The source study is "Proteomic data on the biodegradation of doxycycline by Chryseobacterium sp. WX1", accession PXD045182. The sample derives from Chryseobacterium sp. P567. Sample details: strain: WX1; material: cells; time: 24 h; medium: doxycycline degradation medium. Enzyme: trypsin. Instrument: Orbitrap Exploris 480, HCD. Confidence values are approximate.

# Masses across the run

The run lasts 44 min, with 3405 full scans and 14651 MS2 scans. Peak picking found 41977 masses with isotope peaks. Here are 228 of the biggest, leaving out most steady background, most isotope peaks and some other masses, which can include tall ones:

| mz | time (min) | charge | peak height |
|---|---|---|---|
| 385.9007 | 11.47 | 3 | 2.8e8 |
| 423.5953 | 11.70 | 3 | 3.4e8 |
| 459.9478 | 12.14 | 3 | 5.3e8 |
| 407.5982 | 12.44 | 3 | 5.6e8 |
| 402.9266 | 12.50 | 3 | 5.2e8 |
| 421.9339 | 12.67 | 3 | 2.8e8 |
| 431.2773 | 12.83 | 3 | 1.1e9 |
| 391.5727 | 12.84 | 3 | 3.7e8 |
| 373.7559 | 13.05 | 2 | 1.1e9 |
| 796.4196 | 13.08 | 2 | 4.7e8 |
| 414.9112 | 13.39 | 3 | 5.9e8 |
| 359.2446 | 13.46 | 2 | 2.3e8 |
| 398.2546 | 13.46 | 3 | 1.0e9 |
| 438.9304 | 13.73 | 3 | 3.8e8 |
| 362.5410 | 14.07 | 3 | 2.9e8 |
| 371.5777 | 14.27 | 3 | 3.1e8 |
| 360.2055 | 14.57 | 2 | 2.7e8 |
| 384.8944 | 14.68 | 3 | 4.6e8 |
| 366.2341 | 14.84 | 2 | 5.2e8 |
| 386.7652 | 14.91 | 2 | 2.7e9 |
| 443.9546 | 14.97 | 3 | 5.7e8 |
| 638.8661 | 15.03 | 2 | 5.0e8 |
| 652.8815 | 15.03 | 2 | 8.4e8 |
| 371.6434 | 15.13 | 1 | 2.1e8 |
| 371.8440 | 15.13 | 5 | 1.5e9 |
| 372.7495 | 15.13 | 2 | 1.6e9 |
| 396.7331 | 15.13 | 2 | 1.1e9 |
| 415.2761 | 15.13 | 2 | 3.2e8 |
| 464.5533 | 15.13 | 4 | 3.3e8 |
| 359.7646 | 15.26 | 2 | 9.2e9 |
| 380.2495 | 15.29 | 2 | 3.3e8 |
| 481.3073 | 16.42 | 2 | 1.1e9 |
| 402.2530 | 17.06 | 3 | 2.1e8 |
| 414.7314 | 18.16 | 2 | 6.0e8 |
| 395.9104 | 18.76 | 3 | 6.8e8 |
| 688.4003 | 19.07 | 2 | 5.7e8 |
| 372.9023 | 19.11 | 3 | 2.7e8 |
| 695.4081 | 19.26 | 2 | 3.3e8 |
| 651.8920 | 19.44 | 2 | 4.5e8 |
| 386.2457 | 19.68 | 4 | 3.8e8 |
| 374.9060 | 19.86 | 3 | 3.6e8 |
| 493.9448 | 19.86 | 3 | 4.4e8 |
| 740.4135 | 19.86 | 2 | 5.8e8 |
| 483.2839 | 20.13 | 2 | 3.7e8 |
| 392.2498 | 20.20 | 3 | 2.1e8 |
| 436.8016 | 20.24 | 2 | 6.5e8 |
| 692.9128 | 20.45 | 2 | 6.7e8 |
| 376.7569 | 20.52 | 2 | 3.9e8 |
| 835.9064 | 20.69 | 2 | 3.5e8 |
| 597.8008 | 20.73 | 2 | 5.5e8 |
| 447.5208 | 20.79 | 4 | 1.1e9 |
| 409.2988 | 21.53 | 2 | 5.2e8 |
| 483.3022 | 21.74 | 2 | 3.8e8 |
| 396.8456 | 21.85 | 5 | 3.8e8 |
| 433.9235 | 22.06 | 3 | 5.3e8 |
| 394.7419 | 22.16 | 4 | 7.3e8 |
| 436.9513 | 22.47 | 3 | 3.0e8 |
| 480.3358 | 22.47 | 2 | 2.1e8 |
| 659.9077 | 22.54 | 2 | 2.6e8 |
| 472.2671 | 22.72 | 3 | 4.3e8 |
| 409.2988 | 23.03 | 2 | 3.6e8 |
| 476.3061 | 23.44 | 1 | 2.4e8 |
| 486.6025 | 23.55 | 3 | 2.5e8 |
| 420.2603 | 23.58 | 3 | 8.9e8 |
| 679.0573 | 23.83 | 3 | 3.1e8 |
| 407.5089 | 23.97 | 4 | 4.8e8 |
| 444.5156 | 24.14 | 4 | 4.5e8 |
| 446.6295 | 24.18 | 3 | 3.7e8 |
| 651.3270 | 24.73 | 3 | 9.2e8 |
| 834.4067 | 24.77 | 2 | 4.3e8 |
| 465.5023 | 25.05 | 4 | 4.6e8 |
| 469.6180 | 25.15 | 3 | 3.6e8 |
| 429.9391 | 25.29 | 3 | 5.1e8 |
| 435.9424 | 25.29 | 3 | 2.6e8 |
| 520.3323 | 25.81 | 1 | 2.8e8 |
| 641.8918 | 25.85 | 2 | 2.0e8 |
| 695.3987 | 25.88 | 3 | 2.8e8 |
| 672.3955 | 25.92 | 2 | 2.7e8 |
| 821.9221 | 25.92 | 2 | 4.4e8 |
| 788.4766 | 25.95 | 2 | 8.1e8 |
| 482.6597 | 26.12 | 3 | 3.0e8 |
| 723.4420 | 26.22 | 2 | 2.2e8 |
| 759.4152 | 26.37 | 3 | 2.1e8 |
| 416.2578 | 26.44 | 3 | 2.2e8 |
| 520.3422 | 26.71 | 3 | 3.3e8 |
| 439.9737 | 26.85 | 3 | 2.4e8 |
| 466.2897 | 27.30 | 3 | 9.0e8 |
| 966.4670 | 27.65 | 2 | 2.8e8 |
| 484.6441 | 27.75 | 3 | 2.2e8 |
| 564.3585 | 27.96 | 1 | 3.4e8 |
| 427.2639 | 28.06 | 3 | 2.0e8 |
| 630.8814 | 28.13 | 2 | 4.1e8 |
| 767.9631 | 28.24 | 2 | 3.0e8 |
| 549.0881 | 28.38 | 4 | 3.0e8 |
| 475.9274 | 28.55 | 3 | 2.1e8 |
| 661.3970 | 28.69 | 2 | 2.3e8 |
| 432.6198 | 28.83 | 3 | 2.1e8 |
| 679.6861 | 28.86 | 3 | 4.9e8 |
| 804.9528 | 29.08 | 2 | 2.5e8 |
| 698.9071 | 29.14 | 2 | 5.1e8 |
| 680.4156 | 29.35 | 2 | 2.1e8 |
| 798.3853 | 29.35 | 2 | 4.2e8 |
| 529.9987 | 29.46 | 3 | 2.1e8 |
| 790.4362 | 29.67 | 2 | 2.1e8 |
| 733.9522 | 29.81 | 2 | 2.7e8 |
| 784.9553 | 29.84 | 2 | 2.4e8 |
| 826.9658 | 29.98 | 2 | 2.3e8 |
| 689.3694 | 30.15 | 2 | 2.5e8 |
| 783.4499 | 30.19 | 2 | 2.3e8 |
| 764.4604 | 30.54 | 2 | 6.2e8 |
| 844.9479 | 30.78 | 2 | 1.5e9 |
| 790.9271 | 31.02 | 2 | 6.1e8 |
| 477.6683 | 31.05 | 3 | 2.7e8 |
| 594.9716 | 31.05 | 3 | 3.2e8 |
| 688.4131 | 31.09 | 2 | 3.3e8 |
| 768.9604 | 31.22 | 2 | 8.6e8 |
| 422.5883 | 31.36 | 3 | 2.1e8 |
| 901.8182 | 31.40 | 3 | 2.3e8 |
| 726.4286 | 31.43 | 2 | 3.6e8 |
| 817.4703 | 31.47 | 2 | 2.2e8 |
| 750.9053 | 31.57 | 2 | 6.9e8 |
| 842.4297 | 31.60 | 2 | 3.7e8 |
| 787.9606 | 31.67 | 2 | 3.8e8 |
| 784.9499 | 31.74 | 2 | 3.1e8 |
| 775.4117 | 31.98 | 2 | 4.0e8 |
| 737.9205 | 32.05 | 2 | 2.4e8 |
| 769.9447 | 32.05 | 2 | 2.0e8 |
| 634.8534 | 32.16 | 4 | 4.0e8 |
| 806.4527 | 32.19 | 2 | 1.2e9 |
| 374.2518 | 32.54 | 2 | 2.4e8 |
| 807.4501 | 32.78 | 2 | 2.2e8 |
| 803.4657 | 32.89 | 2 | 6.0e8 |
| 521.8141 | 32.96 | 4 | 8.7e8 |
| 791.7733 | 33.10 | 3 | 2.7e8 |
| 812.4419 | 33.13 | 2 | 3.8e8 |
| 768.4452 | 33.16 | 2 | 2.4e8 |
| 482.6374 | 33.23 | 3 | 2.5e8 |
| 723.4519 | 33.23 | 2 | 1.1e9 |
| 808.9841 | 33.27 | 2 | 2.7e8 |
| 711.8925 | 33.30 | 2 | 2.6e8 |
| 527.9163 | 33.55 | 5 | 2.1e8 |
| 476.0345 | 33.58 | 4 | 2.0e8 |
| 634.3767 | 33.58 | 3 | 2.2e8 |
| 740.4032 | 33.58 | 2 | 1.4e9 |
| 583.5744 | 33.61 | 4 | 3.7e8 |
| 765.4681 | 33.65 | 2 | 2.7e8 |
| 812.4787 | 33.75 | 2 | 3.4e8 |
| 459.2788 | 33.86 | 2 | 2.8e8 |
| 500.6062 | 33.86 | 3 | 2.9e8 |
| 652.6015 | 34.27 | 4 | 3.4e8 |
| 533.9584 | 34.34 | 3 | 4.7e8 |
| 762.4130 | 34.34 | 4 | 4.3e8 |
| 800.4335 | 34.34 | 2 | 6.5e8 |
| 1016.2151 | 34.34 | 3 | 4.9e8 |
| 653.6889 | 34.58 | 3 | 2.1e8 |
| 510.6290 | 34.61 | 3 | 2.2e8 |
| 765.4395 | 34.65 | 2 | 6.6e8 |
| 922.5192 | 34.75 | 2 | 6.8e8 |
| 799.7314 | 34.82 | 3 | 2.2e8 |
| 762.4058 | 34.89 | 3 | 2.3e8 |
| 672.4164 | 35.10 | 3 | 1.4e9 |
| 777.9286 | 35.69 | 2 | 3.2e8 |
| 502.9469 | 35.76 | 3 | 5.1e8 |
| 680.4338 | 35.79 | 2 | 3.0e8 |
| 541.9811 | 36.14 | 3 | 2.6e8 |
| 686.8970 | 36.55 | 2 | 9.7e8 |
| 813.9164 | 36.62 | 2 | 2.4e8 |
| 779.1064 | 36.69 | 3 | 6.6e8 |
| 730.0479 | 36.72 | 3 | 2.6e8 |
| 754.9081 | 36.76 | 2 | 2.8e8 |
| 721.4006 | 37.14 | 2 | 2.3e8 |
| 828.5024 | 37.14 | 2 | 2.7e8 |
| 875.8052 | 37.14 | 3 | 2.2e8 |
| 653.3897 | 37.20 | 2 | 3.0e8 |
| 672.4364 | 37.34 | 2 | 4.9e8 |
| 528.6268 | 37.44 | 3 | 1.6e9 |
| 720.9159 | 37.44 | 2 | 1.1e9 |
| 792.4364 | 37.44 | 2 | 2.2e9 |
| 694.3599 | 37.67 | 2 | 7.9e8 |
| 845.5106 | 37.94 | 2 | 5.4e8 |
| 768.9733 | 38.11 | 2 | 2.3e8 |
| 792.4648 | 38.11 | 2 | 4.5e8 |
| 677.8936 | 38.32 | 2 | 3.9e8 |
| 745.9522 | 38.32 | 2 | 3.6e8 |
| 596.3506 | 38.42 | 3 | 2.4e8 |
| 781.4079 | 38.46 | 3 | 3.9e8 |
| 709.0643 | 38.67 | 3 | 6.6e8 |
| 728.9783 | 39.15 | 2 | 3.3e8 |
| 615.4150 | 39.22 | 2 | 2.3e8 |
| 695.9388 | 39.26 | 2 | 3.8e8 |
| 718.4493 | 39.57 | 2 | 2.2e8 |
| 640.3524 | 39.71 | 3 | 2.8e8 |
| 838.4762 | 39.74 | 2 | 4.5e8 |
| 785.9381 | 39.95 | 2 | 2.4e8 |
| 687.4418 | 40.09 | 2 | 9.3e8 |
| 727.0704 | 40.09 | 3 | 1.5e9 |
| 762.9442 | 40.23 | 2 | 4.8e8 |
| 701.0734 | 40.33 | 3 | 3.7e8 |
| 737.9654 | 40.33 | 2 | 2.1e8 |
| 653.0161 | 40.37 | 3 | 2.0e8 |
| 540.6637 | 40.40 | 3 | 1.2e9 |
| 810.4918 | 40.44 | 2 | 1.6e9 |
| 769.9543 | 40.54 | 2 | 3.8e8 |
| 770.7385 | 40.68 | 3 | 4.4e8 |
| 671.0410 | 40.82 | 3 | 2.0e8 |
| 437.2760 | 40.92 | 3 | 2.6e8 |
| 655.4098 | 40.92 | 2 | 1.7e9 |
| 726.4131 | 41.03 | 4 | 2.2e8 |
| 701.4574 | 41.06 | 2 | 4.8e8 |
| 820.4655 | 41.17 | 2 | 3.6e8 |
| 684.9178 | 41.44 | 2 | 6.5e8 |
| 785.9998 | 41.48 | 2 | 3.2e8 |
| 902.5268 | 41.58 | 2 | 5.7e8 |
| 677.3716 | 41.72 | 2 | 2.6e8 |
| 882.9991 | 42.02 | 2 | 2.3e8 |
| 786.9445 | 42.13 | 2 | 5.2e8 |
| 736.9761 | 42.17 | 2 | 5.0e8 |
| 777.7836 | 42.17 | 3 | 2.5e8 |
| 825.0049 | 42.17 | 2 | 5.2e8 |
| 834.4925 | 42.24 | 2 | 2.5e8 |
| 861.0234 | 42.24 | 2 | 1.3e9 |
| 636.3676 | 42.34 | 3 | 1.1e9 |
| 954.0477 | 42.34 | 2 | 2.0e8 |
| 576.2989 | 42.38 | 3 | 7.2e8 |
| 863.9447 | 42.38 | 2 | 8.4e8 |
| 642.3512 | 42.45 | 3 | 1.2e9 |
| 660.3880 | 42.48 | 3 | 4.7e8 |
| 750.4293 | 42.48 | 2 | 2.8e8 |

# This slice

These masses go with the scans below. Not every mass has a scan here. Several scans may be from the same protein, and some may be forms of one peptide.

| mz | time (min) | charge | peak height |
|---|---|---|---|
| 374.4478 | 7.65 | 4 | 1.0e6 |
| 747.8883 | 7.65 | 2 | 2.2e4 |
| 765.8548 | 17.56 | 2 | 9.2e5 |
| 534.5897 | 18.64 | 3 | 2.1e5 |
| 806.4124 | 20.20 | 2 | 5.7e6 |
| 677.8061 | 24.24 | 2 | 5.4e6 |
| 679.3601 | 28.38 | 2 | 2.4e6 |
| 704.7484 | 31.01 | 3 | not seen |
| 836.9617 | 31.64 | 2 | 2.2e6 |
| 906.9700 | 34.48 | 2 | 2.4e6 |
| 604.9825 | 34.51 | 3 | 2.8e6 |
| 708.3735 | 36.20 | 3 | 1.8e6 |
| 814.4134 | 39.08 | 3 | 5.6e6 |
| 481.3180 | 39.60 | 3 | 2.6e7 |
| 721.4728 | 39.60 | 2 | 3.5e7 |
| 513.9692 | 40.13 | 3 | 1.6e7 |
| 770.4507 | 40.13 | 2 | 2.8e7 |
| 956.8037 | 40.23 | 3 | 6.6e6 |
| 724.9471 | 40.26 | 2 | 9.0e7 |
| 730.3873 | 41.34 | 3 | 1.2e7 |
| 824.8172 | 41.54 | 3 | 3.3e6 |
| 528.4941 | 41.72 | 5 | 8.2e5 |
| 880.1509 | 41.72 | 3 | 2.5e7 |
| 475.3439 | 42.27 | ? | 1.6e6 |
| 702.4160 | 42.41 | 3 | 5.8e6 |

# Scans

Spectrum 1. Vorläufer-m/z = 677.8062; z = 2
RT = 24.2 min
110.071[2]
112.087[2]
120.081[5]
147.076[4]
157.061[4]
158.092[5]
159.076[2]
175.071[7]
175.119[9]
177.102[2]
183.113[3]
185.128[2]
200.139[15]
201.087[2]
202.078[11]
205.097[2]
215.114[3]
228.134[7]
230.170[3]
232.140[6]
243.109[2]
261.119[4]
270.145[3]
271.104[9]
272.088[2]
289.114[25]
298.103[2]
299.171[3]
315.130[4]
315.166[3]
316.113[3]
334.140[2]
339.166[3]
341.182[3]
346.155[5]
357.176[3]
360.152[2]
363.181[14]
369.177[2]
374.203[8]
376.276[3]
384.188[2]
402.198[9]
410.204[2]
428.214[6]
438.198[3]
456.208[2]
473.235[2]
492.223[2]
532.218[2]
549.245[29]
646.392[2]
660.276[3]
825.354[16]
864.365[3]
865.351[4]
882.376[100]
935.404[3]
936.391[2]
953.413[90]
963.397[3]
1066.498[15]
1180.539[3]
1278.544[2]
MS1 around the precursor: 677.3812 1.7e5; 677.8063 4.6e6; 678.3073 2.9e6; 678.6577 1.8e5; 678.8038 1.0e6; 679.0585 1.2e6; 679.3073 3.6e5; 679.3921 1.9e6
Candidates:
1. SSNLAGFEGEMGR (confidence 99%)
Source protein: chorismate mutase (EU348_21155, A0A411DT62, Chryseobacterium indologenes)
Explained peaks: y8 = 882.38 | y9 = 953.41 | y5 = 549.25 | b3 = 289.11 | y7 = 825.35 | internal-NL-CO = 200.14 | y10 = 1066.50 | y3 = 363.18 | y1 = 175.12 | b3-H2O = 271.10 | b4 = 402.20 | a4 = 374.20 | internal-NL = 228.13 | b2 = 175.07 | y2 = 232.14 | imm(F) = 120.08 | y1-NH3 = 158.09 | y3-NH3 = 346.16 | a3 = 261.12 | a2 = 147.08 | b2-H2O = 157.06 | y8-NH3 = 865.35 | y2-NH3 = 215.11 | y6-H2O = 660.28 | y11 = 1180.54 | internal-SNL = 315.17 | y8-H2O = 864.37 | internal-EGE = 316.11 | internal-NLA = 299.17 | y9-H2O = 935.40 | b5 = 473.24 | y4 = 492.22 | imm(R-NH3) = 112.09 | internal-GFE = 334.14 | b4-H2O = 384.19 | y9-NH3 = 936.39 | internal-GF = 205.10 | b5-NH3 = 456.21 | internal-GF-CO = 177.10 | y5-NH3 = 532.22 | internal-LA = 185.13 | b3-NH3 = 272.09 | internal-EGE-H2O = 298.10

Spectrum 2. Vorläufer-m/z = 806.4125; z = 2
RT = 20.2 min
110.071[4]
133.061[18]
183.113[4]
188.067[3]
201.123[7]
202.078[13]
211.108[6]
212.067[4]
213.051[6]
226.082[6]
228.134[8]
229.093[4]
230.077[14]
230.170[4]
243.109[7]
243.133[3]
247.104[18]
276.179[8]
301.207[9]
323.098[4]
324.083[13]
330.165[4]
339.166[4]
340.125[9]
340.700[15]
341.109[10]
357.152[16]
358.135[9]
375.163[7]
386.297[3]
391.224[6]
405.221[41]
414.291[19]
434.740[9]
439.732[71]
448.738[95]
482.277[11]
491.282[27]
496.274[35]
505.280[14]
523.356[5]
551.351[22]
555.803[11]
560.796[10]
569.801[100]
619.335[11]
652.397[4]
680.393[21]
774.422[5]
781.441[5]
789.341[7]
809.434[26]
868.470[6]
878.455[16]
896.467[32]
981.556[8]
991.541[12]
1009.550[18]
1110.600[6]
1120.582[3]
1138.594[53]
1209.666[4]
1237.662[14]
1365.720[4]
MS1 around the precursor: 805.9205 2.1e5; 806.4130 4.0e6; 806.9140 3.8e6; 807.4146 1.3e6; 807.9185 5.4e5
Candidates:
1. (tmt)-AIHEESIEVQNN (confidence 99%)
Source protein: chorismate mutase (EU348_21155, A0A411DT62, Chryseobacterium indologenes)
Explained peaks: b8 2+ = 569.80 | b6 2+ = 448.74 | b6-H2O 2+ = 439.73 | b8 = 1138.59 | b7-H2O 2+ = 496.27 | b6 = 896.47 | b5 = 809.43 | b3 = 551.35 | b4 = 680.39 | b2 = 414.29 | b7 = 1009.55 | y2 = 247.10 | y1 = 133.06 | b6-H2O = 878.46 | y3-H2O = 357.15 | b7 2+ = 505.28 | b9 = 1237.66 | y2-NH3 = 230.08 | b7-H2O = 991.54 | b9 2+ = 619.34 | b8-H2O 2+ = 560.80 | y3-NH3 = 358.14 | b1 = 301.21 | internal-VQ = 228.13 | a7 = 981.56 | internal-QN = 243.11 | internal-SI = 201.12 | y3 = 375.16 | a8 = 1110.60 | a6 = 868.47 | a3 = 523.36 | a5 = 781.44 | whole tag = 230.17 | internal-SI-H2O = 183.11 | internal-ESI = 330.17 | b10 = 1365.72 | y2-H2O = 229.09 | imm(H) = 110.07 | a4 = 652.40 | a9 = 1209.67 | b8-H2O = 1120.58 | a2 = 386.30 | internal-IE = 243.13

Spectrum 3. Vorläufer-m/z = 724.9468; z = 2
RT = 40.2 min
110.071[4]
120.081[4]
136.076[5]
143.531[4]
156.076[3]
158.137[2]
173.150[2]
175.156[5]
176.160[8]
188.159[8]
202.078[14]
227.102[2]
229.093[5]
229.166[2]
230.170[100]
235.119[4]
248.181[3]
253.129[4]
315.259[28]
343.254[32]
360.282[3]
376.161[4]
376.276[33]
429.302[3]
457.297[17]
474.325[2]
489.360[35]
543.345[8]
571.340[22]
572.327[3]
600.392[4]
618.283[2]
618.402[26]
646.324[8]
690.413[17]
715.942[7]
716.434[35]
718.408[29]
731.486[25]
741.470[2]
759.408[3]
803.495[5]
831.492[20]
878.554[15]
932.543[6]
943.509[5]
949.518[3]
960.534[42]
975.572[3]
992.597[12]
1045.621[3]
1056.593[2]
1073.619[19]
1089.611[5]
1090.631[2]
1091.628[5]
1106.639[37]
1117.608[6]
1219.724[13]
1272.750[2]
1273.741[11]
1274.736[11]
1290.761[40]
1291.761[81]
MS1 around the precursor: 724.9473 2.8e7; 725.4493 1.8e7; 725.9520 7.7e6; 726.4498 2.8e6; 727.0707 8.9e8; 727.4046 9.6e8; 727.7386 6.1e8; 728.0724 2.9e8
Candidates:
1. (tmt)-INNFLELK(tmt) (confidence 99%)
Source protein: Aromatic amino acid lyase (EU348_12955, A0A411DNT8, Chryseobacterium indologenes)
Explained peaks: whole tag = 230.17 | b6 = 960.53 | y7 = 1106.64 | precursor-NH3 2+ = 716.43 | y2 = 489.36 | y1 = 376.28 | b1 = 343.25 | b4 = 718.41 | a1 = 315.26 | y3 = 618.40 | y4 = 731.49 | b3 = 571.34 | b5 = 831.49 | b7 = 1073.62 | a4 = 690.41 | b2 = 457.30 | y5 = 878.55 | y6 = 992.60 | a3 = 543.35 | precursor-H2O 2+ = 715.94 | a6 = 932.54 | b6-NH3 = 943.51 | a5 = 803.50 | y7-NH3 = 1089.61 | internal-NN = 229.09 | internal-NNF = 376.16 | y3-H2O = 600.39 | imm(F) = 120.08 | a7 = 1045.62 | y6-NH3 = 975.57 | a2 = 429.30 | b7-NH3 = 1056.59

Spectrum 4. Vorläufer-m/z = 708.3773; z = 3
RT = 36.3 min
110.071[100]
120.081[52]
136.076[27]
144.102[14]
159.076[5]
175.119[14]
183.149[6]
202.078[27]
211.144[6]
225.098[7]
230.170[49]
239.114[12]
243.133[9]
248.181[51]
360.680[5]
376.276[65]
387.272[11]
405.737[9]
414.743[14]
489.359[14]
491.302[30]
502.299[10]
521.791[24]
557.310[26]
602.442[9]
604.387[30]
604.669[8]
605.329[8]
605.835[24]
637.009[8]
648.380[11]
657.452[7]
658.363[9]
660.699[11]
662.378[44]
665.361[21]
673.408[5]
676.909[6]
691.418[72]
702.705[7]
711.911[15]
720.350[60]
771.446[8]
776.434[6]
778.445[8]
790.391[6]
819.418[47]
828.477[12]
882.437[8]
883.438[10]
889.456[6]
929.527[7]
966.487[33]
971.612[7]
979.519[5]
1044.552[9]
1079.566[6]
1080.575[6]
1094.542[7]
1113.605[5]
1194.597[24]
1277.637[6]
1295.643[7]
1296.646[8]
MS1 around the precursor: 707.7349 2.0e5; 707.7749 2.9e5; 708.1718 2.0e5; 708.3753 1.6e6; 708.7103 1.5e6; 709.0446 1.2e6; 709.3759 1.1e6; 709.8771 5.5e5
Candidates:
1. (tmt)-NNFDVFIDTHSIDK(tmt) (confidence 99%)
Source protein: TIR domain-containing protein (SAMN05421785_101667, A0A1N7KQS3, Chryseobacterium gambrini)
Explained peaks: imm(H) = 110.07 | y4 = 691.42 | y1 = 376.28 | b4 = 720.35 | imm(F) = 120.08 | whole tag = 230.17 | b5 = 819.42 | b6 = 966.49 | y2 = 491.30 | y3 = 604.39 | b8 = 1194.60 | y5 2+ = 414.74 | internal-TH = 239.11 | y5 = 828.48 | y7 = 1044.55 | y5-H2O 2+ = 405.74 | b9 isotope = 1296.65 | b3 = 605.33 | precursor-NH3 3+ = 702.71 | y6 = 929.53 | internal-HS = 225.10 | b9 = 1295.64 | b7 isotope = 1080.58 | b7 = 1079.57 | b9-H2O = 1277.64 | y4-H2O = 673.41

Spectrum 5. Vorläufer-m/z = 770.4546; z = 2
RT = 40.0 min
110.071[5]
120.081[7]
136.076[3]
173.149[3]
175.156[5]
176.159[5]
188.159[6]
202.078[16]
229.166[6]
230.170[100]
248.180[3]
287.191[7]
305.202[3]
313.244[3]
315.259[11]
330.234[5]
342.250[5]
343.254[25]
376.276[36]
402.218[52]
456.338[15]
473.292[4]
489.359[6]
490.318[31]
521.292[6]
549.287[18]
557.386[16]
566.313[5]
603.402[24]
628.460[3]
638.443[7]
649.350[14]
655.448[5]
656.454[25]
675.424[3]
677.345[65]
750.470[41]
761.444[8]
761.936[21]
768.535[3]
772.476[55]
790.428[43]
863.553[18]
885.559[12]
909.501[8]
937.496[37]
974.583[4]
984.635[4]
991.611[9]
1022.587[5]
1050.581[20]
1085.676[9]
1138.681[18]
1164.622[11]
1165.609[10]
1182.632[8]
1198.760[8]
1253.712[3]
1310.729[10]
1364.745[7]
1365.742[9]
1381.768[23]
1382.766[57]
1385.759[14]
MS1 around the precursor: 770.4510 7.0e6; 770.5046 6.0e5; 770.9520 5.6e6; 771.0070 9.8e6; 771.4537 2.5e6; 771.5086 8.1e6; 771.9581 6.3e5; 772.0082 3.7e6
Candidates:
1. (tmt)-GDFQIFLNK(tmt) (confidence 90%)
Source protein: Transcription termination/antitermination protein NusA (nusA, A0A1Z3W725, Chryseobacterium indologenes)
Explained peaks: whole tag = 230.17 | b4 = 677.35 | b2 = 402.22 | b5 = 790.43 | y4 = 750.47 | b6 = 937.50 | y1 = 376.28 | y2 = 490.32 | y3 = 603.40 | precursor-NH3 2+ = 761.94 | b7 = 1050.58 | y5 = 863.55 | b3 = 549.29 | y7 = 1138.68 | a4 = 649.35 | b8 = 1164.62 | y6 = 991.61 | a6 = 909.50 | precursor-H2O 2+ = 761.44 | b1 = 287.19 | imm(F) = 120.08 | a3 = 521.29 | a7 = 1022.59 | y6-NH3 = 974.58 | y2-NH3 = 473.29 | y8 = 1253.71

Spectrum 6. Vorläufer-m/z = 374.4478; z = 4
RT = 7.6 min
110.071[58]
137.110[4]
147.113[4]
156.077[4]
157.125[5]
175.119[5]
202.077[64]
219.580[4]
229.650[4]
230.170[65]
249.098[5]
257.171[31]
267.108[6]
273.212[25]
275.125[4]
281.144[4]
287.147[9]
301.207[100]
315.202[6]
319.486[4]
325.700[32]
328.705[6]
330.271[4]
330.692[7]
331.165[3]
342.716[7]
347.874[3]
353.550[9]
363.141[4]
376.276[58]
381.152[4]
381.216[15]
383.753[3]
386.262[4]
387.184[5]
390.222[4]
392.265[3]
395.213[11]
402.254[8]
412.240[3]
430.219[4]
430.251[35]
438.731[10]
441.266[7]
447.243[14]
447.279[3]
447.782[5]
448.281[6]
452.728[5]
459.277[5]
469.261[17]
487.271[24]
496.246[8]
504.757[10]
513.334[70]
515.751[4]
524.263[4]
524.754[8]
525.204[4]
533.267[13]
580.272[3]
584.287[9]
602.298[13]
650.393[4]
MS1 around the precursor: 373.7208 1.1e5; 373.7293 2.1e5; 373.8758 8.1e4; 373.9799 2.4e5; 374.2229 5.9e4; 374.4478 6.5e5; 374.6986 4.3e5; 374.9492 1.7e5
Candidates:
1. (tmt)-AEGDNEHHK(tmt) (confidence 99%)
Source protein: Histidine biosynthesis bifunctional protein HisB (hisB, A0AAD0YT36, Chryseobacterium indologenes)
Explained peaks: b1 = 301.21 | y2 = 513.33 | whole tag = 230.17 | imm(H) = 110.07 | y1 = 376.28 | b2 = 430.25 | y3 2+ = 325.70 | y2 2+ = 257.17 | a1 = 273.21 | b3 = 487.27 | b3-H2O = 469.26 | y4-H2O 2+ = 381.22 | y5 2+ = 447.24 | b4 = 602.30 | y7 2+ = 533.27 | y6 2+ = 504.76 | y5-NH3 2+ = 438.73 | b4-H2O = 584.29 | a2 = 402.25 | y7-NH3 2+ = 524.75 | y6-NH3 2+ = 496.25 | internal-EH = 267.11 | internal-EH-H2O = 249.10 | a3 = 459.28 | y3 = 650.39 | internal-HH = 275.13 | y4 2+ = 390.22 | internal-NEH = 381.15 | y7-H2O 2+ = 524.26 | internal-NEH-H2O = 363.14 | b2-H2O = 412.24

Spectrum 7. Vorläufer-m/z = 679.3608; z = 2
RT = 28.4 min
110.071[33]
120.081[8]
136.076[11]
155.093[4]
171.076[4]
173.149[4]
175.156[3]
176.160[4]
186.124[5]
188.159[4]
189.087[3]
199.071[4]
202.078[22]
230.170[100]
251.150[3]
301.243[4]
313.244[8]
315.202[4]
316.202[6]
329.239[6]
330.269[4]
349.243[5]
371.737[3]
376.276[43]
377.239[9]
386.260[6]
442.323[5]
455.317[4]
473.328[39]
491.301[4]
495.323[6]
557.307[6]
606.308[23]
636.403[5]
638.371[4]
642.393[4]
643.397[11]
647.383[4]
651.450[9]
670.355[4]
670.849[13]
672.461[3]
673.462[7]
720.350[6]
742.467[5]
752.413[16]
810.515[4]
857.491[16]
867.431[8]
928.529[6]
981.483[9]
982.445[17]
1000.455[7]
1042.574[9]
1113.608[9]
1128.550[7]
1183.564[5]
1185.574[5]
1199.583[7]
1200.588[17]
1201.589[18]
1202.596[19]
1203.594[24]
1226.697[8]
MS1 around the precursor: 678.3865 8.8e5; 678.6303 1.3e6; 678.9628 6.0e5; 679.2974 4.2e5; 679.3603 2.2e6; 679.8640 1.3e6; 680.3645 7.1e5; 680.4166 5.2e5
Candidates:
1. (tmt)-FNDNFDK(tmt) (confidence 95%)
Source protein: NADPH-dependent oxidoreductase (EG352_00150, A0AAD0YQ75, Chryseobacterium indologenes)
Explained peaks: whole tag = 230.17 | y1 = 376.28 | b3 = 606.31 | b6 = 982.45 | y4 = 752.41 | precursor-NH3 2+ = 670.85 | y6 = 981.48 | b1 = 377.24 | imm(F) = 120.08 | b4 = 720.35 | a1 = 349.24 | y2 = 491.30 | y3 = 638.37 | precursor-H2O 2+ = 670.36

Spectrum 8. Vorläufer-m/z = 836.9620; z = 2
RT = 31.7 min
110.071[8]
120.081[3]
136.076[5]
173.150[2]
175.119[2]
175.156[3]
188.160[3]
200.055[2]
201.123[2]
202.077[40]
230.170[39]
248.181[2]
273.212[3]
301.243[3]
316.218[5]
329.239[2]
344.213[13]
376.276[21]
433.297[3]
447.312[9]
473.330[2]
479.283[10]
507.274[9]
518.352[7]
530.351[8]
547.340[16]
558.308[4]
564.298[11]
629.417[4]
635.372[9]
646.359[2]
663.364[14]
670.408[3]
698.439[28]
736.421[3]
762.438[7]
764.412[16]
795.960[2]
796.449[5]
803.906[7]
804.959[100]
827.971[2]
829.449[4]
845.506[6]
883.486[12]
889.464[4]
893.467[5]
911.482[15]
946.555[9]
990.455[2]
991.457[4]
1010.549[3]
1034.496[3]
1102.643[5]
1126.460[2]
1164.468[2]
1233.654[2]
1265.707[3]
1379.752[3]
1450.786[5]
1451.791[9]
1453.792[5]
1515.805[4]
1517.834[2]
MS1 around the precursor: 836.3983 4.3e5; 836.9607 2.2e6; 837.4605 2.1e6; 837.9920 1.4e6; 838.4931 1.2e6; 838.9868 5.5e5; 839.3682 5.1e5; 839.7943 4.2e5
Candidates:
1. (tmt)-NYGVTFPM(ox)AAK(tmt) (confidence 99%)
Source protein: Glutathione peroxidase (EG352_04020, A0A2P1DVY3, Chryseobacterium indologenes)
Explained peaks: precursor-CH4SO 2+ = 804.96 | whole tag = 230.17 | y5-CH4SO = 698.44 | y1 = 376.28 | b5 = 764.41 | b6 = 911.48 | b4 = 663.36 | b1 = 344.21 | a6 = 883.49 | b3 = 564.30 | a2 = 479.28 | y7-CH4SO = 946.56 | a4 = 635.37 | b2 = 507.27 | y2 = 447.31 | y5 = 762.44 | y3 = 518.35 | y6-CH4SO = 845.51 | y9-CH4SO = 1102.64 | b6-H2O = 893.47 | imm(Y) = 136.08 | a1 = 316.22 | y7 = 1010.55 | y10-CH4SO = 1265.71 | imm(F) = 120.08 | a5 = 736.42

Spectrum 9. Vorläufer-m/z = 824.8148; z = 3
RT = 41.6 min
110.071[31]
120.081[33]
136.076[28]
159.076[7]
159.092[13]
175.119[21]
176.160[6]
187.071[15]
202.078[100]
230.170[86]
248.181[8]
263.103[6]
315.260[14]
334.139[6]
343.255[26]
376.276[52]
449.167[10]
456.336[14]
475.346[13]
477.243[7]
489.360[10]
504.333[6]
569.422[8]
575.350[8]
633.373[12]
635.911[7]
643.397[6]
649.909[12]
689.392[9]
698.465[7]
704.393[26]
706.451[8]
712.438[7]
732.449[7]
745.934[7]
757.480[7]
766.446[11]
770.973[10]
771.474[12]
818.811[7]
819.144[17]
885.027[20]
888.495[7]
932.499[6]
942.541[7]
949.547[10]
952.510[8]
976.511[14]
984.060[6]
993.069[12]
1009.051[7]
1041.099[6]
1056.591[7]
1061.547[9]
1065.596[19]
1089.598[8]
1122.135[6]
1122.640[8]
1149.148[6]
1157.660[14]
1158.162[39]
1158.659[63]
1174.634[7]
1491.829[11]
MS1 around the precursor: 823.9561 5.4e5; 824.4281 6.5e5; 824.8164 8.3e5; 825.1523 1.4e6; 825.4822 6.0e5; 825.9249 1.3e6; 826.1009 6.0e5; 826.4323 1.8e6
Candidates:
1. (tmt)-IIIENEK(tmt)IELDESLLSR (confidence 99%)
Source protein: Aromatic amino acid lyase (EU348_12955, A0A411DNT8, Chryseobacterium indologenes)
Explained peaks: whole tag = 230.17 | b1 = 343.26 | y6 = 704.39 | y1 = 175.12 | b11 2+ = 885.03 | y16 2+ = 1065.60 | precursor-NH3 3+ = 819.14 | b2 = 456.34 | a1 = 315.26 | b13 2+ = 993.07 | b7 2+ = 649.91 | b9 2+ isotope = 771.47 | y11 2+ = 766.45 | b12 2+ = 949.55 | b9 2+ = 770.97 | y9 = 1061.55 | b3 = 569.42 | y5 = 575.35 | y14 2+ = 952.51 | b8 2+ = 706.45 | y16-H2O 2+ = 1056.59 | y10 = 1174.63 | precursor-H2O 3+ = 818.81 | b4 = 698.47 | y15 2+ = 1009.05 | b13-H2O 2+ = 984.06 | b14-NH3 2+ = 1041.10 | y8 = 932.50

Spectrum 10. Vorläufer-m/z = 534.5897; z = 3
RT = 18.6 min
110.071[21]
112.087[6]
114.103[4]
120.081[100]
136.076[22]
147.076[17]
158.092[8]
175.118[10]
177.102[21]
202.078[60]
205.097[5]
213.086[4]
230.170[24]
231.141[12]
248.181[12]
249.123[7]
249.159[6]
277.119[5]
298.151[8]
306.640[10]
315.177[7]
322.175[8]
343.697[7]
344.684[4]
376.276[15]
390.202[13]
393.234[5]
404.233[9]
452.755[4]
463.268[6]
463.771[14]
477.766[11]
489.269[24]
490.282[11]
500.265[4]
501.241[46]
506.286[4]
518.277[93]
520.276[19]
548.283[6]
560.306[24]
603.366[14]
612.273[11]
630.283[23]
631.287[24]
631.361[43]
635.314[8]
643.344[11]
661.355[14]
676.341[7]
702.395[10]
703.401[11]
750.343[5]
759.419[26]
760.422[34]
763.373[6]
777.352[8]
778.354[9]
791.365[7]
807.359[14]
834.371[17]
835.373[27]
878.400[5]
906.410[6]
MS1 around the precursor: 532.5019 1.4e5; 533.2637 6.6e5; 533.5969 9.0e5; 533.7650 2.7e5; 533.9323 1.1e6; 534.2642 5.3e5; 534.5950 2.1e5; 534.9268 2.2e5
Candidates:
1. (tmt)-SSNLAGFEGEM(ox)GR at M+2 (confidence 90%)
Source protein: chorismate mutase (EU348_21155, A0A411DT62, Chryseobacterium indologenes)
Explained peaks: imm(F) = 120.08 | b3 = 518.28 | y5-CH4SO = 501.24 | b4 = 631.36 | b6 isotope = 760.42 | y8-CH4SO isotope = 835.37 | b6 = 759.42 | whole tag = 230.17 | y6-CH4SO isotope = 631.29 | y6-CH4SO = 630.28 | y8-CH4SO = 834.37 | a4 = 603.37 | b5 isotope = 703.40 | a3 = 490.28 | b5 = 702.40 | y1 = 175.12 | y7-CH4SO isotope = 778.35 | b2 = 404.23 | y1-NH3 = 158.09 | y7-CH4SO = 777.35 | y3-CH4SO = 315.18 | imm(R-NH3) = 112.09 | b3-H2O = 500.27

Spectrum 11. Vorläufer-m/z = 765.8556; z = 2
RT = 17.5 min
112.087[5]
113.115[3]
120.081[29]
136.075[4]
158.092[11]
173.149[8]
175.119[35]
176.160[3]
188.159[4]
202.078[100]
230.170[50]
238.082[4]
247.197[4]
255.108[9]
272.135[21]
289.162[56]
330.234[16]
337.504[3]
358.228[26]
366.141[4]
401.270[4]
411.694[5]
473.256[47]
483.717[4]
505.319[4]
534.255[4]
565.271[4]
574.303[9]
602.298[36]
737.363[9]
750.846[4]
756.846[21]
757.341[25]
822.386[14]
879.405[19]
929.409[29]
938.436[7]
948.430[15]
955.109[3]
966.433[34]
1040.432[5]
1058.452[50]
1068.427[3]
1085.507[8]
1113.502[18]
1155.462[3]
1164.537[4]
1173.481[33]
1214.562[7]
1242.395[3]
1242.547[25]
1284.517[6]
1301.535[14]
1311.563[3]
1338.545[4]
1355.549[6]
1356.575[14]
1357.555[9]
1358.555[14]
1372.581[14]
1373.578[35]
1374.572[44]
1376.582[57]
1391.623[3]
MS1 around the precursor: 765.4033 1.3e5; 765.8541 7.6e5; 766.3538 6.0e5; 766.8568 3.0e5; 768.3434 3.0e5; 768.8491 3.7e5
Candidates:
1. (tmt)-QDEYGGSFENR (confidence 99%)
Source protein: NADH:flavin oxidoreductase/NADH oxidase (EU348_20995, A0A411DT32, Chryseobacterium indologenes)
Explained peaks: y2 = 289.16 | whole tag = 230.17 | y9 = 1058.45 | b2 = 473.26 | b3 = 602.30 | y1 = 175.12 | b7 = 966.43 | y10 = 1173.48 | imm(F) = 120.08 | y8 = 929.41 | b1 = 358.23 | b9 = 1242.55 | precursor-NH3 2+ = 757.34 | y2-NH3 = 272.14 | precursor-H2O 2+ = 756.85 | b6 = 879.41 | b8 = 1113.50 | a1 = 330.23 | b7-H2O = 948.43 | b5 = 822.39 | y1-NH3 = 158.09 | a3 = 574.30 | a8 = 1085.51 | a7 = 938.44 | imm(R-NH3) = 112.09 | imm(Y) = 136.08 | y4 = 565.27 | y10-H2O = 1155.46

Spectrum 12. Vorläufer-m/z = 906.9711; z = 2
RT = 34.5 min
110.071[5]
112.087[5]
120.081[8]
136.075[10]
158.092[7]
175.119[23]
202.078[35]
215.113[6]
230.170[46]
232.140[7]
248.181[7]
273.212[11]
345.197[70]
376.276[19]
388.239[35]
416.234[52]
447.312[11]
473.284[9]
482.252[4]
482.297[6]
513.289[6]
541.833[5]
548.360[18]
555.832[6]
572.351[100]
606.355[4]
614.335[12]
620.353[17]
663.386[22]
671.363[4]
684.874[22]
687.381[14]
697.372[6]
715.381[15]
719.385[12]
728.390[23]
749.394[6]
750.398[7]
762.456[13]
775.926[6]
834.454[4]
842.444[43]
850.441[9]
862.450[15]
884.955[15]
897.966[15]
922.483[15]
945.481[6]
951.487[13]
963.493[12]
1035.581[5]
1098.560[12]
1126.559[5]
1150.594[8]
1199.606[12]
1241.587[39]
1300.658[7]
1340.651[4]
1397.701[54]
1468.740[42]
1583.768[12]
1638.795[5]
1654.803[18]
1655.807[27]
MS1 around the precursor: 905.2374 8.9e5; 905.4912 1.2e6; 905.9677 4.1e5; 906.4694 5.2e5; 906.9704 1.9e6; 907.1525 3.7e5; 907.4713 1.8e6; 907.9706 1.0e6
Candidates:
1. (tmt)-DAPTTFTYN(deam)VGALGR (confidence 99%)
Source protein: Porin family protein (EU348_06480, A0A411DKF3, Chryseobacterium indologenes)
Explained peaks: y6 = 572.35 | b1 = 345.20 | b2 = 416.23 | whole tag = 230.17 | b9 = 1241.59 | a2 = 388.24 | y1 = 175.12 | b6 = 862.45 | b5 = 715.38 | precursor-H2O 2+ = 897.97 | y7 = 687.38 | y9 = 951.49 | y10 = 1098.56 | b7 = 963.49 | b4 = 614.34 | y11 = 1199.61 | imm(Y) = 136.08 | y5 = 473.28 | y8 = 850.44 | imm(F) = 120.08 | y1-NH3 = 158.09 | y12 = 1300.66 | y2 = 232.14 | y2-NH3 = 215.11 | b7-H2O = 945.48 | b3 = 513.29 | b5-H2O = 697.37 | b8 = 1126.56 | imm(R-NH3) = 112.09 | b10 = 1340.65 | a6 = 834.45

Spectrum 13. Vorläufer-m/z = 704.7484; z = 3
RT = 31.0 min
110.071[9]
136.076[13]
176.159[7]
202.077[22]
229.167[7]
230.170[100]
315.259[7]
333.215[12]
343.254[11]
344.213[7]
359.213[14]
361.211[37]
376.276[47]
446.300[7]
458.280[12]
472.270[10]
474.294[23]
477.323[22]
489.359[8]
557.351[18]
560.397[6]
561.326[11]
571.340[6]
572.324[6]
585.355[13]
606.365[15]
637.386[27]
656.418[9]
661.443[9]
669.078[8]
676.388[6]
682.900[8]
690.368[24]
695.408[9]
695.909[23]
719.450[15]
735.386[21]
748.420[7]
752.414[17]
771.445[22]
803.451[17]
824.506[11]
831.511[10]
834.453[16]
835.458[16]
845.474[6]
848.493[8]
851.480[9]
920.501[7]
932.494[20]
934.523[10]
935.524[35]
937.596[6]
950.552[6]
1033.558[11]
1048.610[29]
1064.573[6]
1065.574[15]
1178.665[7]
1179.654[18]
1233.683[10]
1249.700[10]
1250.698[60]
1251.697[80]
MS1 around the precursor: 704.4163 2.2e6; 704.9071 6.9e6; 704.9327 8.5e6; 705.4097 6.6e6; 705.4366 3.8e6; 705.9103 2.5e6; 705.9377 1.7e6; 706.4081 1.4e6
Candidates: none found

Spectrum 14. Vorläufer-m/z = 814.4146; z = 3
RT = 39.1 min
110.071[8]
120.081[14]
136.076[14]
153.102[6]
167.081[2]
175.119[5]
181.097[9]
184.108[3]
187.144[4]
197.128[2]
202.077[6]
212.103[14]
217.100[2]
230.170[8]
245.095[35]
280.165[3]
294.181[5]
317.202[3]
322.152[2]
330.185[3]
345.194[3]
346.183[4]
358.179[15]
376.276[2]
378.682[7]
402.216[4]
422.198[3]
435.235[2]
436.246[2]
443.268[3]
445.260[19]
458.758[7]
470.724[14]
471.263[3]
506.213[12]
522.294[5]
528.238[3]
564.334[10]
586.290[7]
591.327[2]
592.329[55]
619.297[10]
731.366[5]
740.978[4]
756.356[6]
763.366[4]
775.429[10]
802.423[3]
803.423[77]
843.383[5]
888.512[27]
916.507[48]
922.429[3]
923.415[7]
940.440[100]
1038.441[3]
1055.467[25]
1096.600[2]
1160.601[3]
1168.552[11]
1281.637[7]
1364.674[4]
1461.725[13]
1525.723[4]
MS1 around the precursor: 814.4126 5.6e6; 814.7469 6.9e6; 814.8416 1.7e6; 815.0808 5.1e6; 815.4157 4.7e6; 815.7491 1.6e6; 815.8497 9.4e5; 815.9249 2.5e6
Candidates:
1. (tmt)-SQFPNIPM(ox)LIDPSHIC(cam)GNR (confidence 99%)
Source protein: chorismate mutase (EU348_21155, A0A411DT62, Chryseobacterium indologenes)
Explained peaks: y8 = 940.44 | b5 = 803.42 | b3 = 592.33 | b6 = 916.51 | y4-NH3 2+ = 245.10 | a6 = 888.51 | y9 = 1055.47 | b2 = 445.26 | internal-IPM(ox) = 358.18 | imm(F) = 120.08 | internal-PN = 212.10 | y8 2+ = 470.72 | y13-CH4SO = 1461.73 | y4 = 506.21 | y10 = 1168.55 | a5 = 775.43 | y5 = 619.30 | a3 = 564.33 | imm(H) = 110.07 | whole tag = 230.17 | y6 2+ = 378.68 | internal-PM(ox)LID = 586.29 | y11 = 1281.64 | y8-NH3 = 923.42 | y6 = 756.36 | y1 = 175.12 | y7 = 843.38 | y13-CH4SO 2+ = 731.37 | y13 2+ = 763.37 | y12-CH4SO = 1364.67 | y13 = 1525.72 | y3 = 346.18 | internal-IPM(ox)L = 471.26 | y9 2+ = 528.24 | y7 2+ = 422.20 | y8-H2O = 922.43 | b8 = 1160.60 | internal-PN-CO = 184.11 | b1 = 317.20 | y9-NH3 = 1038.44 | internal-PSHI = 435.24 | internal-PSH = 322.15 | b8-CH4SO = 1096.60

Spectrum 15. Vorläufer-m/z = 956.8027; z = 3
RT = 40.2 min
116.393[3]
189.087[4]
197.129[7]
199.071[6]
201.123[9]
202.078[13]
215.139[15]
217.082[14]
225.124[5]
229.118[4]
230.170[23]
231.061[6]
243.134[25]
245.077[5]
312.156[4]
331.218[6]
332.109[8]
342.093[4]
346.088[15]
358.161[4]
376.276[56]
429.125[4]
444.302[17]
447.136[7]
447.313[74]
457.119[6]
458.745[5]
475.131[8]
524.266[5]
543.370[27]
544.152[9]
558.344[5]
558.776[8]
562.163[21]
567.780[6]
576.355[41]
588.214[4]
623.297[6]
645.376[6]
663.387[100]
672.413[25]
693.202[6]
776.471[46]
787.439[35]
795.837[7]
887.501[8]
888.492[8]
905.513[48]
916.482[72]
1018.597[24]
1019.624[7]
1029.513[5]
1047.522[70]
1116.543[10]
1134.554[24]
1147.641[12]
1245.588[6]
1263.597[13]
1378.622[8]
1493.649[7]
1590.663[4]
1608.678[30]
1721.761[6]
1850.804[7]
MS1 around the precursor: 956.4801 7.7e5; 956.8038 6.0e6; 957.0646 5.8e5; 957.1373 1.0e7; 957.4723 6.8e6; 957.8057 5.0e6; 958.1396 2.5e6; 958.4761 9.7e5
Candidates:
1. (tmt)-TIVEDEMSEDDDLEIEISEAK(tmt) (confidence 99%)
Source protein: Transcription termination/antitermination protein NusA (nusA, A0A1Z3W725, Chryseobacterium indologenes)
Explained peaks: y4 = 663.39 | y2 = 447.31 | b6 = 916.48 | b7 = 1047.52 | y1 = 376.28 | y6 = 905.51 | y5 = 776.47 | y3 = 576.36 | b5 = 787.44 | b12 = 1608.68 | b3 = 543.37 | internal-LE = 243.13 | b4 = 672.41 | b8 = 1134.55 | y7 = 1018.60 | whole tag = 230.17 | b2 = 444.30 | internal-DDD = 346.09 | internal-LE-CO = 215.14 | internal-SE = 217.08 | b9 = 1263.60 | y8 = 1147.64 | b8-H2O = 1116.54 | internal-IS = 201.12 | internal-EDDD = 475.13 | internal-SED = 332.11 | b10 = 1378.62 | y6-H2O = 887.50 | y6-NH3 = 888.49 | internal-SEDD = 447.14 | b11 = 1493.65 | b14 = 1850.80 | internal-DD = 231.06 | internal-SE-H2O = 199.07 | b1 = 331.22 | y4-H2O = 645.38 | b13 = 1721.76 | b9-H2O = 1245.59 | internal-ED = 245.08 | y3-H2O = 558.34 | internal-LE-H2O = 225.12 | b7-H2O = 1029.51 | internal-SE-CO = 189.09 | internal-DLE = 358.16 | b12-H2O = 1590.66 | internal-VE = 229.12

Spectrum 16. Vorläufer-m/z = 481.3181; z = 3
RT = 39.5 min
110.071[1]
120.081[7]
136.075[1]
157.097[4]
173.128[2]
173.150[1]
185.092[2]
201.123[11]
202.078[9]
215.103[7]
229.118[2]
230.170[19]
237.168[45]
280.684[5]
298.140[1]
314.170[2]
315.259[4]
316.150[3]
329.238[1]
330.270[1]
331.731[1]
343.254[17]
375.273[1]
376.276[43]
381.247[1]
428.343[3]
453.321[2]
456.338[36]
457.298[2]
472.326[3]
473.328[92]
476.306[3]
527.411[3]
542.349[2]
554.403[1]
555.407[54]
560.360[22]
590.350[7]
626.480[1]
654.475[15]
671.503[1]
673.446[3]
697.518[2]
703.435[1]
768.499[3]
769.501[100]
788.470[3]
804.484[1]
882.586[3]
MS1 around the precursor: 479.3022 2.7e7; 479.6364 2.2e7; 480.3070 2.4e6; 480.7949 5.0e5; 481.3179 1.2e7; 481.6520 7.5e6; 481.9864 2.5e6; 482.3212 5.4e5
Candidates:
1. (tmt)-LIVVDISPK(tmt) (confidence 99%)
Source protein: Alpha/beta fold hydrolase (EU348_03725, A0A411DIY7, Chryseobacterium indologenes)
Explained peaks: b5 = 769.50 | y2 = 473.33 | b3 = 555.41 | y2 2+ = 237.17 | y1 = 376.28 | b2 = 456.34 | y3 = 560.36 | whole tag = 230.17 | b1 = 343.25 | b4 = 654.48 | internal-IS = 201.12 | internal-VD = 215.10 | y3 2+ = 280.68 | internal-SP-CO = 157.10 | a1 = 315.26 | b6 = 882.59 | a3 = 527.41 | a2 = 428.34 | y4 = 673.45 | internal-DIS = 316.15 | y5 = 788.47 | internal-VVD = 314.17 | y3-H2O = 542.35 | internal-SP = 185.09 | internal-DI = 229.12 | internal-IS-CO = 173.13 | internal-DIS-H2O = 298.14 | a4 = 626.48

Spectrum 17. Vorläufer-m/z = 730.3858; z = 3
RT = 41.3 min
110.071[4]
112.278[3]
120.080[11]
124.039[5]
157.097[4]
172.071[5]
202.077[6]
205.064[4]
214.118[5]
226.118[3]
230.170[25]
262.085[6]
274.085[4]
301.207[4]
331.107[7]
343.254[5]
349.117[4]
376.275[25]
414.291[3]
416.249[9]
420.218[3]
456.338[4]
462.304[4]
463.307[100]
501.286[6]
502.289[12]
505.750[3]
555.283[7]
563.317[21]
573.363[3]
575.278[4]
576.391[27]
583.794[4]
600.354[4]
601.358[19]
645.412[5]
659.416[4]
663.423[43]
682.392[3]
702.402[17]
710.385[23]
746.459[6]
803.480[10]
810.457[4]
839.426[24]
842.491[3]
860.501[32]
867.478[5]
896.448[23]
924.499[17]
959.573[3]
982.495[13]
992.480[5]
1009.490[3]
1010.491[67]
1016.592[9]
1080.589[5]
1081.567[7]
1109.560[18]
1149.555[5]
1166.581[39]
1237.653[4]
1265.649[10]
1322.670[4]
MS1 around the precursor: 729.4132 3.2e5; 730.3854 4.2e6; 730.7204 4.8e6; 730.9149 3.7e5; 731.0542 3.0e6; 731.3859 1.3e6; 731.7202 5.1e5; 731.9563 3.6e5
Candidates:
1. (tmt)-WFFEGNVGVGGM(ox)SISK(tmt) (confidence 99%)
Source protein: Porin family protein (EU348_06480, A0A411DKF3, Chryseobacterium indologenes)
Explained peaks: y2 = 463.31 | b6 = 1010.49 | y4 = 663.42 | b8 = 1166.58 | y7-CH4SO = 860.50 | y3 = 576.39 | whole tag = 230.17 | y1 = 376.28 | b4 = 839.43 | b5 = 896.45 | b3 = 710.39 | b2 = 563.32 | b7 = 1109.56 | y7 = 924.50 | a6 = 982.50 | imm(F) = 120.08 | b9 = 1265.65 | y6-CH4SO = 803.48 | y9-CH4SO = 1016.59 | b1 = 416.25 | a7 = 1081.57 | internal-GGM(ox) = 262.09 | y5-CH4SO = 746.46 | b6-H2O = 992.48 | b8-NH3 = 1149.56 | y9 = 1080.59 | y4-H2O = 645.41 | internal-GN = 172.07 | internal-NV = 214.12 | y6 = 867.48 | internal-VG = 157.10 | a9 = 1237.65 | internal-GM(ox) = 205.06 | internal-GGM(ox)S = 349.12 | b10 = 1322.67 | y5 = 810.46 | y8-CH4SO = 959.57 | a3 = 682.39

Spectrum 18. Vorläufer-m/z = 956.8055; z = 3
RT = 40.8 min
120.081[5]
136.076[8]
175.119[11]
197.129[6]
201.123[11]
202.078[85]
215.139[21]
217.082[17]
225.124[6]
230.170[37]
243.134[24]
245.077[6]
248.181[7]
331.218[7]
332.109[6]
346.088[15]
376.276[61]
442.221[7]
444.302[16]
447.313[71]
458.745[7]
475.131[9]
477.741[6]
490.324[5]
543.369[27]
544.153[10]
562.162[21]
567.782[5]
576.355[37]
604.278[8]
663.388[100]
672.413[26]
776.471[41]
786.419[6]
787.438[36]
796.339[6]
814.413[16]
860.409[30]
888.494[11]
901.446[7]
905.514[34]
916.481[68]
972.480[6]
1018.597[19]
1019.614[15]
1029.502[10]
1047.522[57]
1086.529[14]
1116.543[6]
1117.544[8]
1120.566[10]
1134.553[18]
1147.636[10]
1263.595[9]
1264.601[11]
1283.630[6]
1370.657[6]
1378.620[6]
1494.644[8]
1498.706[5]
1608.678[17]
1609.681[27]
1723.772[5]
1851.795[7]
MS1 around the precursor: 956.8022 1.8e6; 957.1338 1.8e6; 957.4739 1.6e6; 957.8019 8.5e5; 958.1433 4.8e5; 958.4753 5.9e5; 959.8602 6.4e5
Same precursor as scan 15. Recurring here: that scan's y1, y2, y3, y4, y5, y6, y7 and y8.
Candidates:
1. (tmt)-TIVEDEMSEDDDLEIEISEAK(tmt) (confidence 99%)
Source protein: Transcription termination/antitermination protein NusA (nusA, A0A1Z3W725, Chryseobacterium indologenes)
Explained peaks: y4 = 663.39 | y2 = 447.31 | b6 = 916.48 | y1 = 376.28 | b7 = 1047.52 | y5 = 776.47 | whole tag = 230.17 | y3 = 576.36 | b5 = 787.44 | y6 = 905.51 | b12 isotope = 1609.68 | b3 = 543.37 | b4 = 672.41 | internal-LE = 243.13 | internal-LE-CO = 215.14 | y7 = 1018.60 | b8 = 1134.55 | b12 = 1608.68 | internal-SE = 217.08 | b2 = 444.30 | internal-DDD = 346.09 | internal-IS = 201.12 | y6-NH3 = 888.49 | b9 isotope = 1264.60 | b7-H2O = 1029.50 | y8 = 1147.64 | b9 = 1263.60 | internal-EDDD = 475.13 | b8-H2O isotope = 1117.54 | b1 = 331.22 | internal-ED = 245.08 | b8-H2O = 1116.54 | internal-SED = 332.11 | b10 = 1378.62 | internal-LE-H2O = 225.12

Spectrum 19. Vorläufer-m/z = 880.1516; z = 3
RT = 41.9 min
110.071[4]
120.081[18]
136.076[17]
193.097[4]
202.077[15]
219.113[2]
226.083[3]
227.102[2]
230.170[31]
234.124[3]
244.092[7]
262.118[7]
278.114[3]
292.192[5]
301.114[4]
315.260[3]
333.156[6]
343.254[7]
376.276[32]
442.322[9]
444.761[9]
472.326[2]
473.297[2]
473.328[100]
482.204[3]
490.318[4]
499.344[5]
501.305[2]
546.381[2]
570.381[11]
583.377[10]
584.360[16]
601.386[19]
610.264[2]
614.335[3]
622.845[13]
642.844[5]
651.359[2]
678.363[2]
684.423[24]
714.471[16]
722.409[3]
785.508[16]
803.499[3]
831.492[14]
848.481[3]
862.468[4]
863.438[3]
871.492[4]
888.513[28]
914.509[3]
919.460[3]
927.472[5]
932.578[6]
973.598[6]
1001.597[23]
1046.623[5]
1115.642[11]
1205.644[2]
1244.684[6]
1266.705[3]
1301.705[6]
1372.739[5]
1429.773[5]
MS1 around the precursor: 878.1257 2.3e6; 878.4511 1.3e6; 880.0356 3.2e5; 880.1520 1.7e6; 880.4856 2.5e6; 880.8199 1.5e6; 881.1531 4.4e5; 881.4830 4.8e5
Candidates:
1. (tmt)-LVGANFGLNEGAGYNFAIQPK(tmt) (confidence 99%)
Source protein: Porin family protein (EU348_06480, A0A411DKF3, Chryseobacterium indologenes)
Explained peaks: y2 = 473.33 | y1 = 376.28 | whole tag = 230.17 | b7 = 888.51 | b5 = 684.42 | b8 = 1001.60 | y3 = 601.39 | imm(F) = 120.08 | imm(Y) = 136.08 | y4 = 714.47 | y5 = 785.51 | y3-NH3 = 584.36 | b6 = 831.49 | b4 = 570.38 | b9 = 1115.64 | y3-H2O = 583.38 | b2 = 442.32 | internal-NF = 262.12 | internal-NE = 244.09 | b1 = 343.25 | b10 = 1244.68 | b11 = 1301.71 | y6 = 932.58 | a8 = 973.60 | internal-ANF = 333.16 | b13 = 1429.77 | b12 = 1372.74 | b3 = 499.34 | y7 = 1046.62 | internal-NEG = 301.11 | b7-NH3 = 871.49 | internal-YN = 278.11 | y9 = 1266.71 | a1 = 315.26 | a6 = 803.50 | internal-NF-CO = 234.12 | internal-GYNF = 482.20 | internal-NE-H2O = 226.08 | internal-FA = 219.11

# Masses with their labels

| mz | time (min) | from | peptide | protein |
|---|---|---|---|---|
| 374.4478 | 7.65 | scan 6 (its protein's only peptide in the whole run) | (tmt)-AEGDNEHHK(tmt) | hisB (rests on one peptide) |
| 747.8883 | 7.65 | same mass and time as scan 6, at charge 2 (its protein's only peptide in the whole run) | (tmt)-AEGDNEHHK(tmt) | hisB (rests on one peptide) |
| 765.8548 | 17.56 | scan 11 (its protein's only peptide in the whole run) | (tmt)-QDEYGGSFENR | NADH:flavin oxidoreductase/NADH oxidase (A0A411DT32) (rests on one peptide) |
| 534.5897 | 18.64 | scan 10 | (tmt)-SSNLAGFEGEM(ox)GR at M+2 | chorismate mutase (A0A411DT62) |
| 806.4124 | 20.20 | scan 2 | (tmt)-AIHEESIEVQNN | chorismate mutase (A0A411DT62) |
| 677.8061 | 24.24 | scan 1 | SSNLAGFEGEMGR | chorismate mutase (A0A411DT62) |
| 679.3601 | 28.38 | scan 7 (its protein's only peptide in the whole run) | (tmt)-FNDNFDK(tmt) | NADPH-dependent oxidoreductase (A0AAD0YQ75) (rests on one peptide) |
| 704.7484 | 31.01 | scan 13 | no label | - |
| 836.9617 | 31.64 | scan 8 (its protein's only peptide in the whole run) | (tmt)-NYGVTFPM(ox)AAK(tmt) | Glutathione peroxidase (A0A2P1DVY3) (rests on one peptide) |
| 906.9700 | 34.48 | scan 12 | (tmt)-DAPTTFTYN(deam)VGALGR | Porin family protein (A0A411DKF3) |
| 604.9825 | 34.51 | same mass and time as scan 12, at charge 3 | (tmt)-DAPTTFTYN(deam)VGALGR | Porin family protein (A0A411DKF3) |
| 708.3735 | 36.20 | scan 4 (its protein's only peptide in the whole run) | (tmt)-NNFDVFIDTHSIDK(tmt) | TIR domain-containing protein (A0A1N7KQS3) (rests on one peptide) |
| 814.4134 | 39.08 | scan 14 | (tmt)-SQFPNIPM(ox)LIDPSHIC(cam)GNR | chorismate mutase (A0A411DT62) |
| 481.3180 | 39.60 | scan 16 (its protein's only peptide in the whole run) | (tmt)-LIVVDISPK(tmt) | Alpha/beta fold hydrolase (A0A411DIY7) (rests on one peptide) |
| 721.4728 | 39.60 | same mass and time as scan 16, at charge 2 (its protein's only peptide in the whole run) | (tmt)-LIVVDISPK(tmt) | Alpha/beta fold hydrolase (A0A411DIY7) (rests on one peptide) |
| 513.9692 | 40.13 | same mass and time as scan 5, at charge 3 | (tmt)-GDFQIFLNK(tmt) | nusA |
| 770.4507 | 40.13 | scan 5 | (tmt)-GDFQIFLNK(tmt) | nusA |
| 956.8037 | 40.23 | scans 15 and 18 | (tmt)-TIVEDEMSEDDDLEIEISEAK(tmt) | nusA |
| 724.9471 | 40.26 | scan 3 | (tmt)-INNFLELK(tmt) | Aromatic amino acid lyase (A0A411DNT8) |
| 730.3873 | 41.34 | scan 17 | (tmt)-WFFEGNVGVGGM(ox)SISK(tmt) | Porin family protein (A0A411DKF3) |
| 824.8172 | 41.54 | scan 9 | (tmt)-IIIENEK(tmt)IELDESLLSR | Aromatic amino acid lyase (A0A411DNT8) |
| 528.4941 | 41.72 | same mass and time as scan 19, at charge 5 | (tmt)-LVGANFGLNEGAGYNFAIQPK(tmt) | Porin family protein (A0A411DKF3) |
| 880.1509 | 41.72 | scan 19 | (tmt)-LVGANFGLNEGAGYNFAIQPK(tmt) | Porin family protein (A0A411DKF3) |
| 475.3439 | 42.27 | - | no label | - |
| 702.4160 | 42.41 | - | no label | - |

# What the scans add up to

- Scans 1, 2, 10 and 14: 3 peptides of chorismate mutase (EU348_21155, A0A411DT62, Chryseobacterium indologenes). These scans cover residues 190-208, 261-273 and 343-354 of its 359 residues.
- Scans 3 and 9: 2 peptides of Aromatic amino acid lyase (EU348_12955, A0A411DNT8, Chryseobacterium indologenes). These scans cover residues 4-11 and 16-32 of its 507 residues.
- Scans 5, 15 and 18: 2 peptides of Transcription termination/antitermination protein NusA (nusA, A0A1Z3W725, Chryseobacterium indologenes). These scans cover residues 55-84 of its 411 residues.
- Scans 12, 17 and 19: 3 peptides of Porin family protein (EU348_06480, A0A411DKF3, Chryseobacterium indologenes). These scans cover residues 34-54, 78-92 and 111-126 of its 196 residues.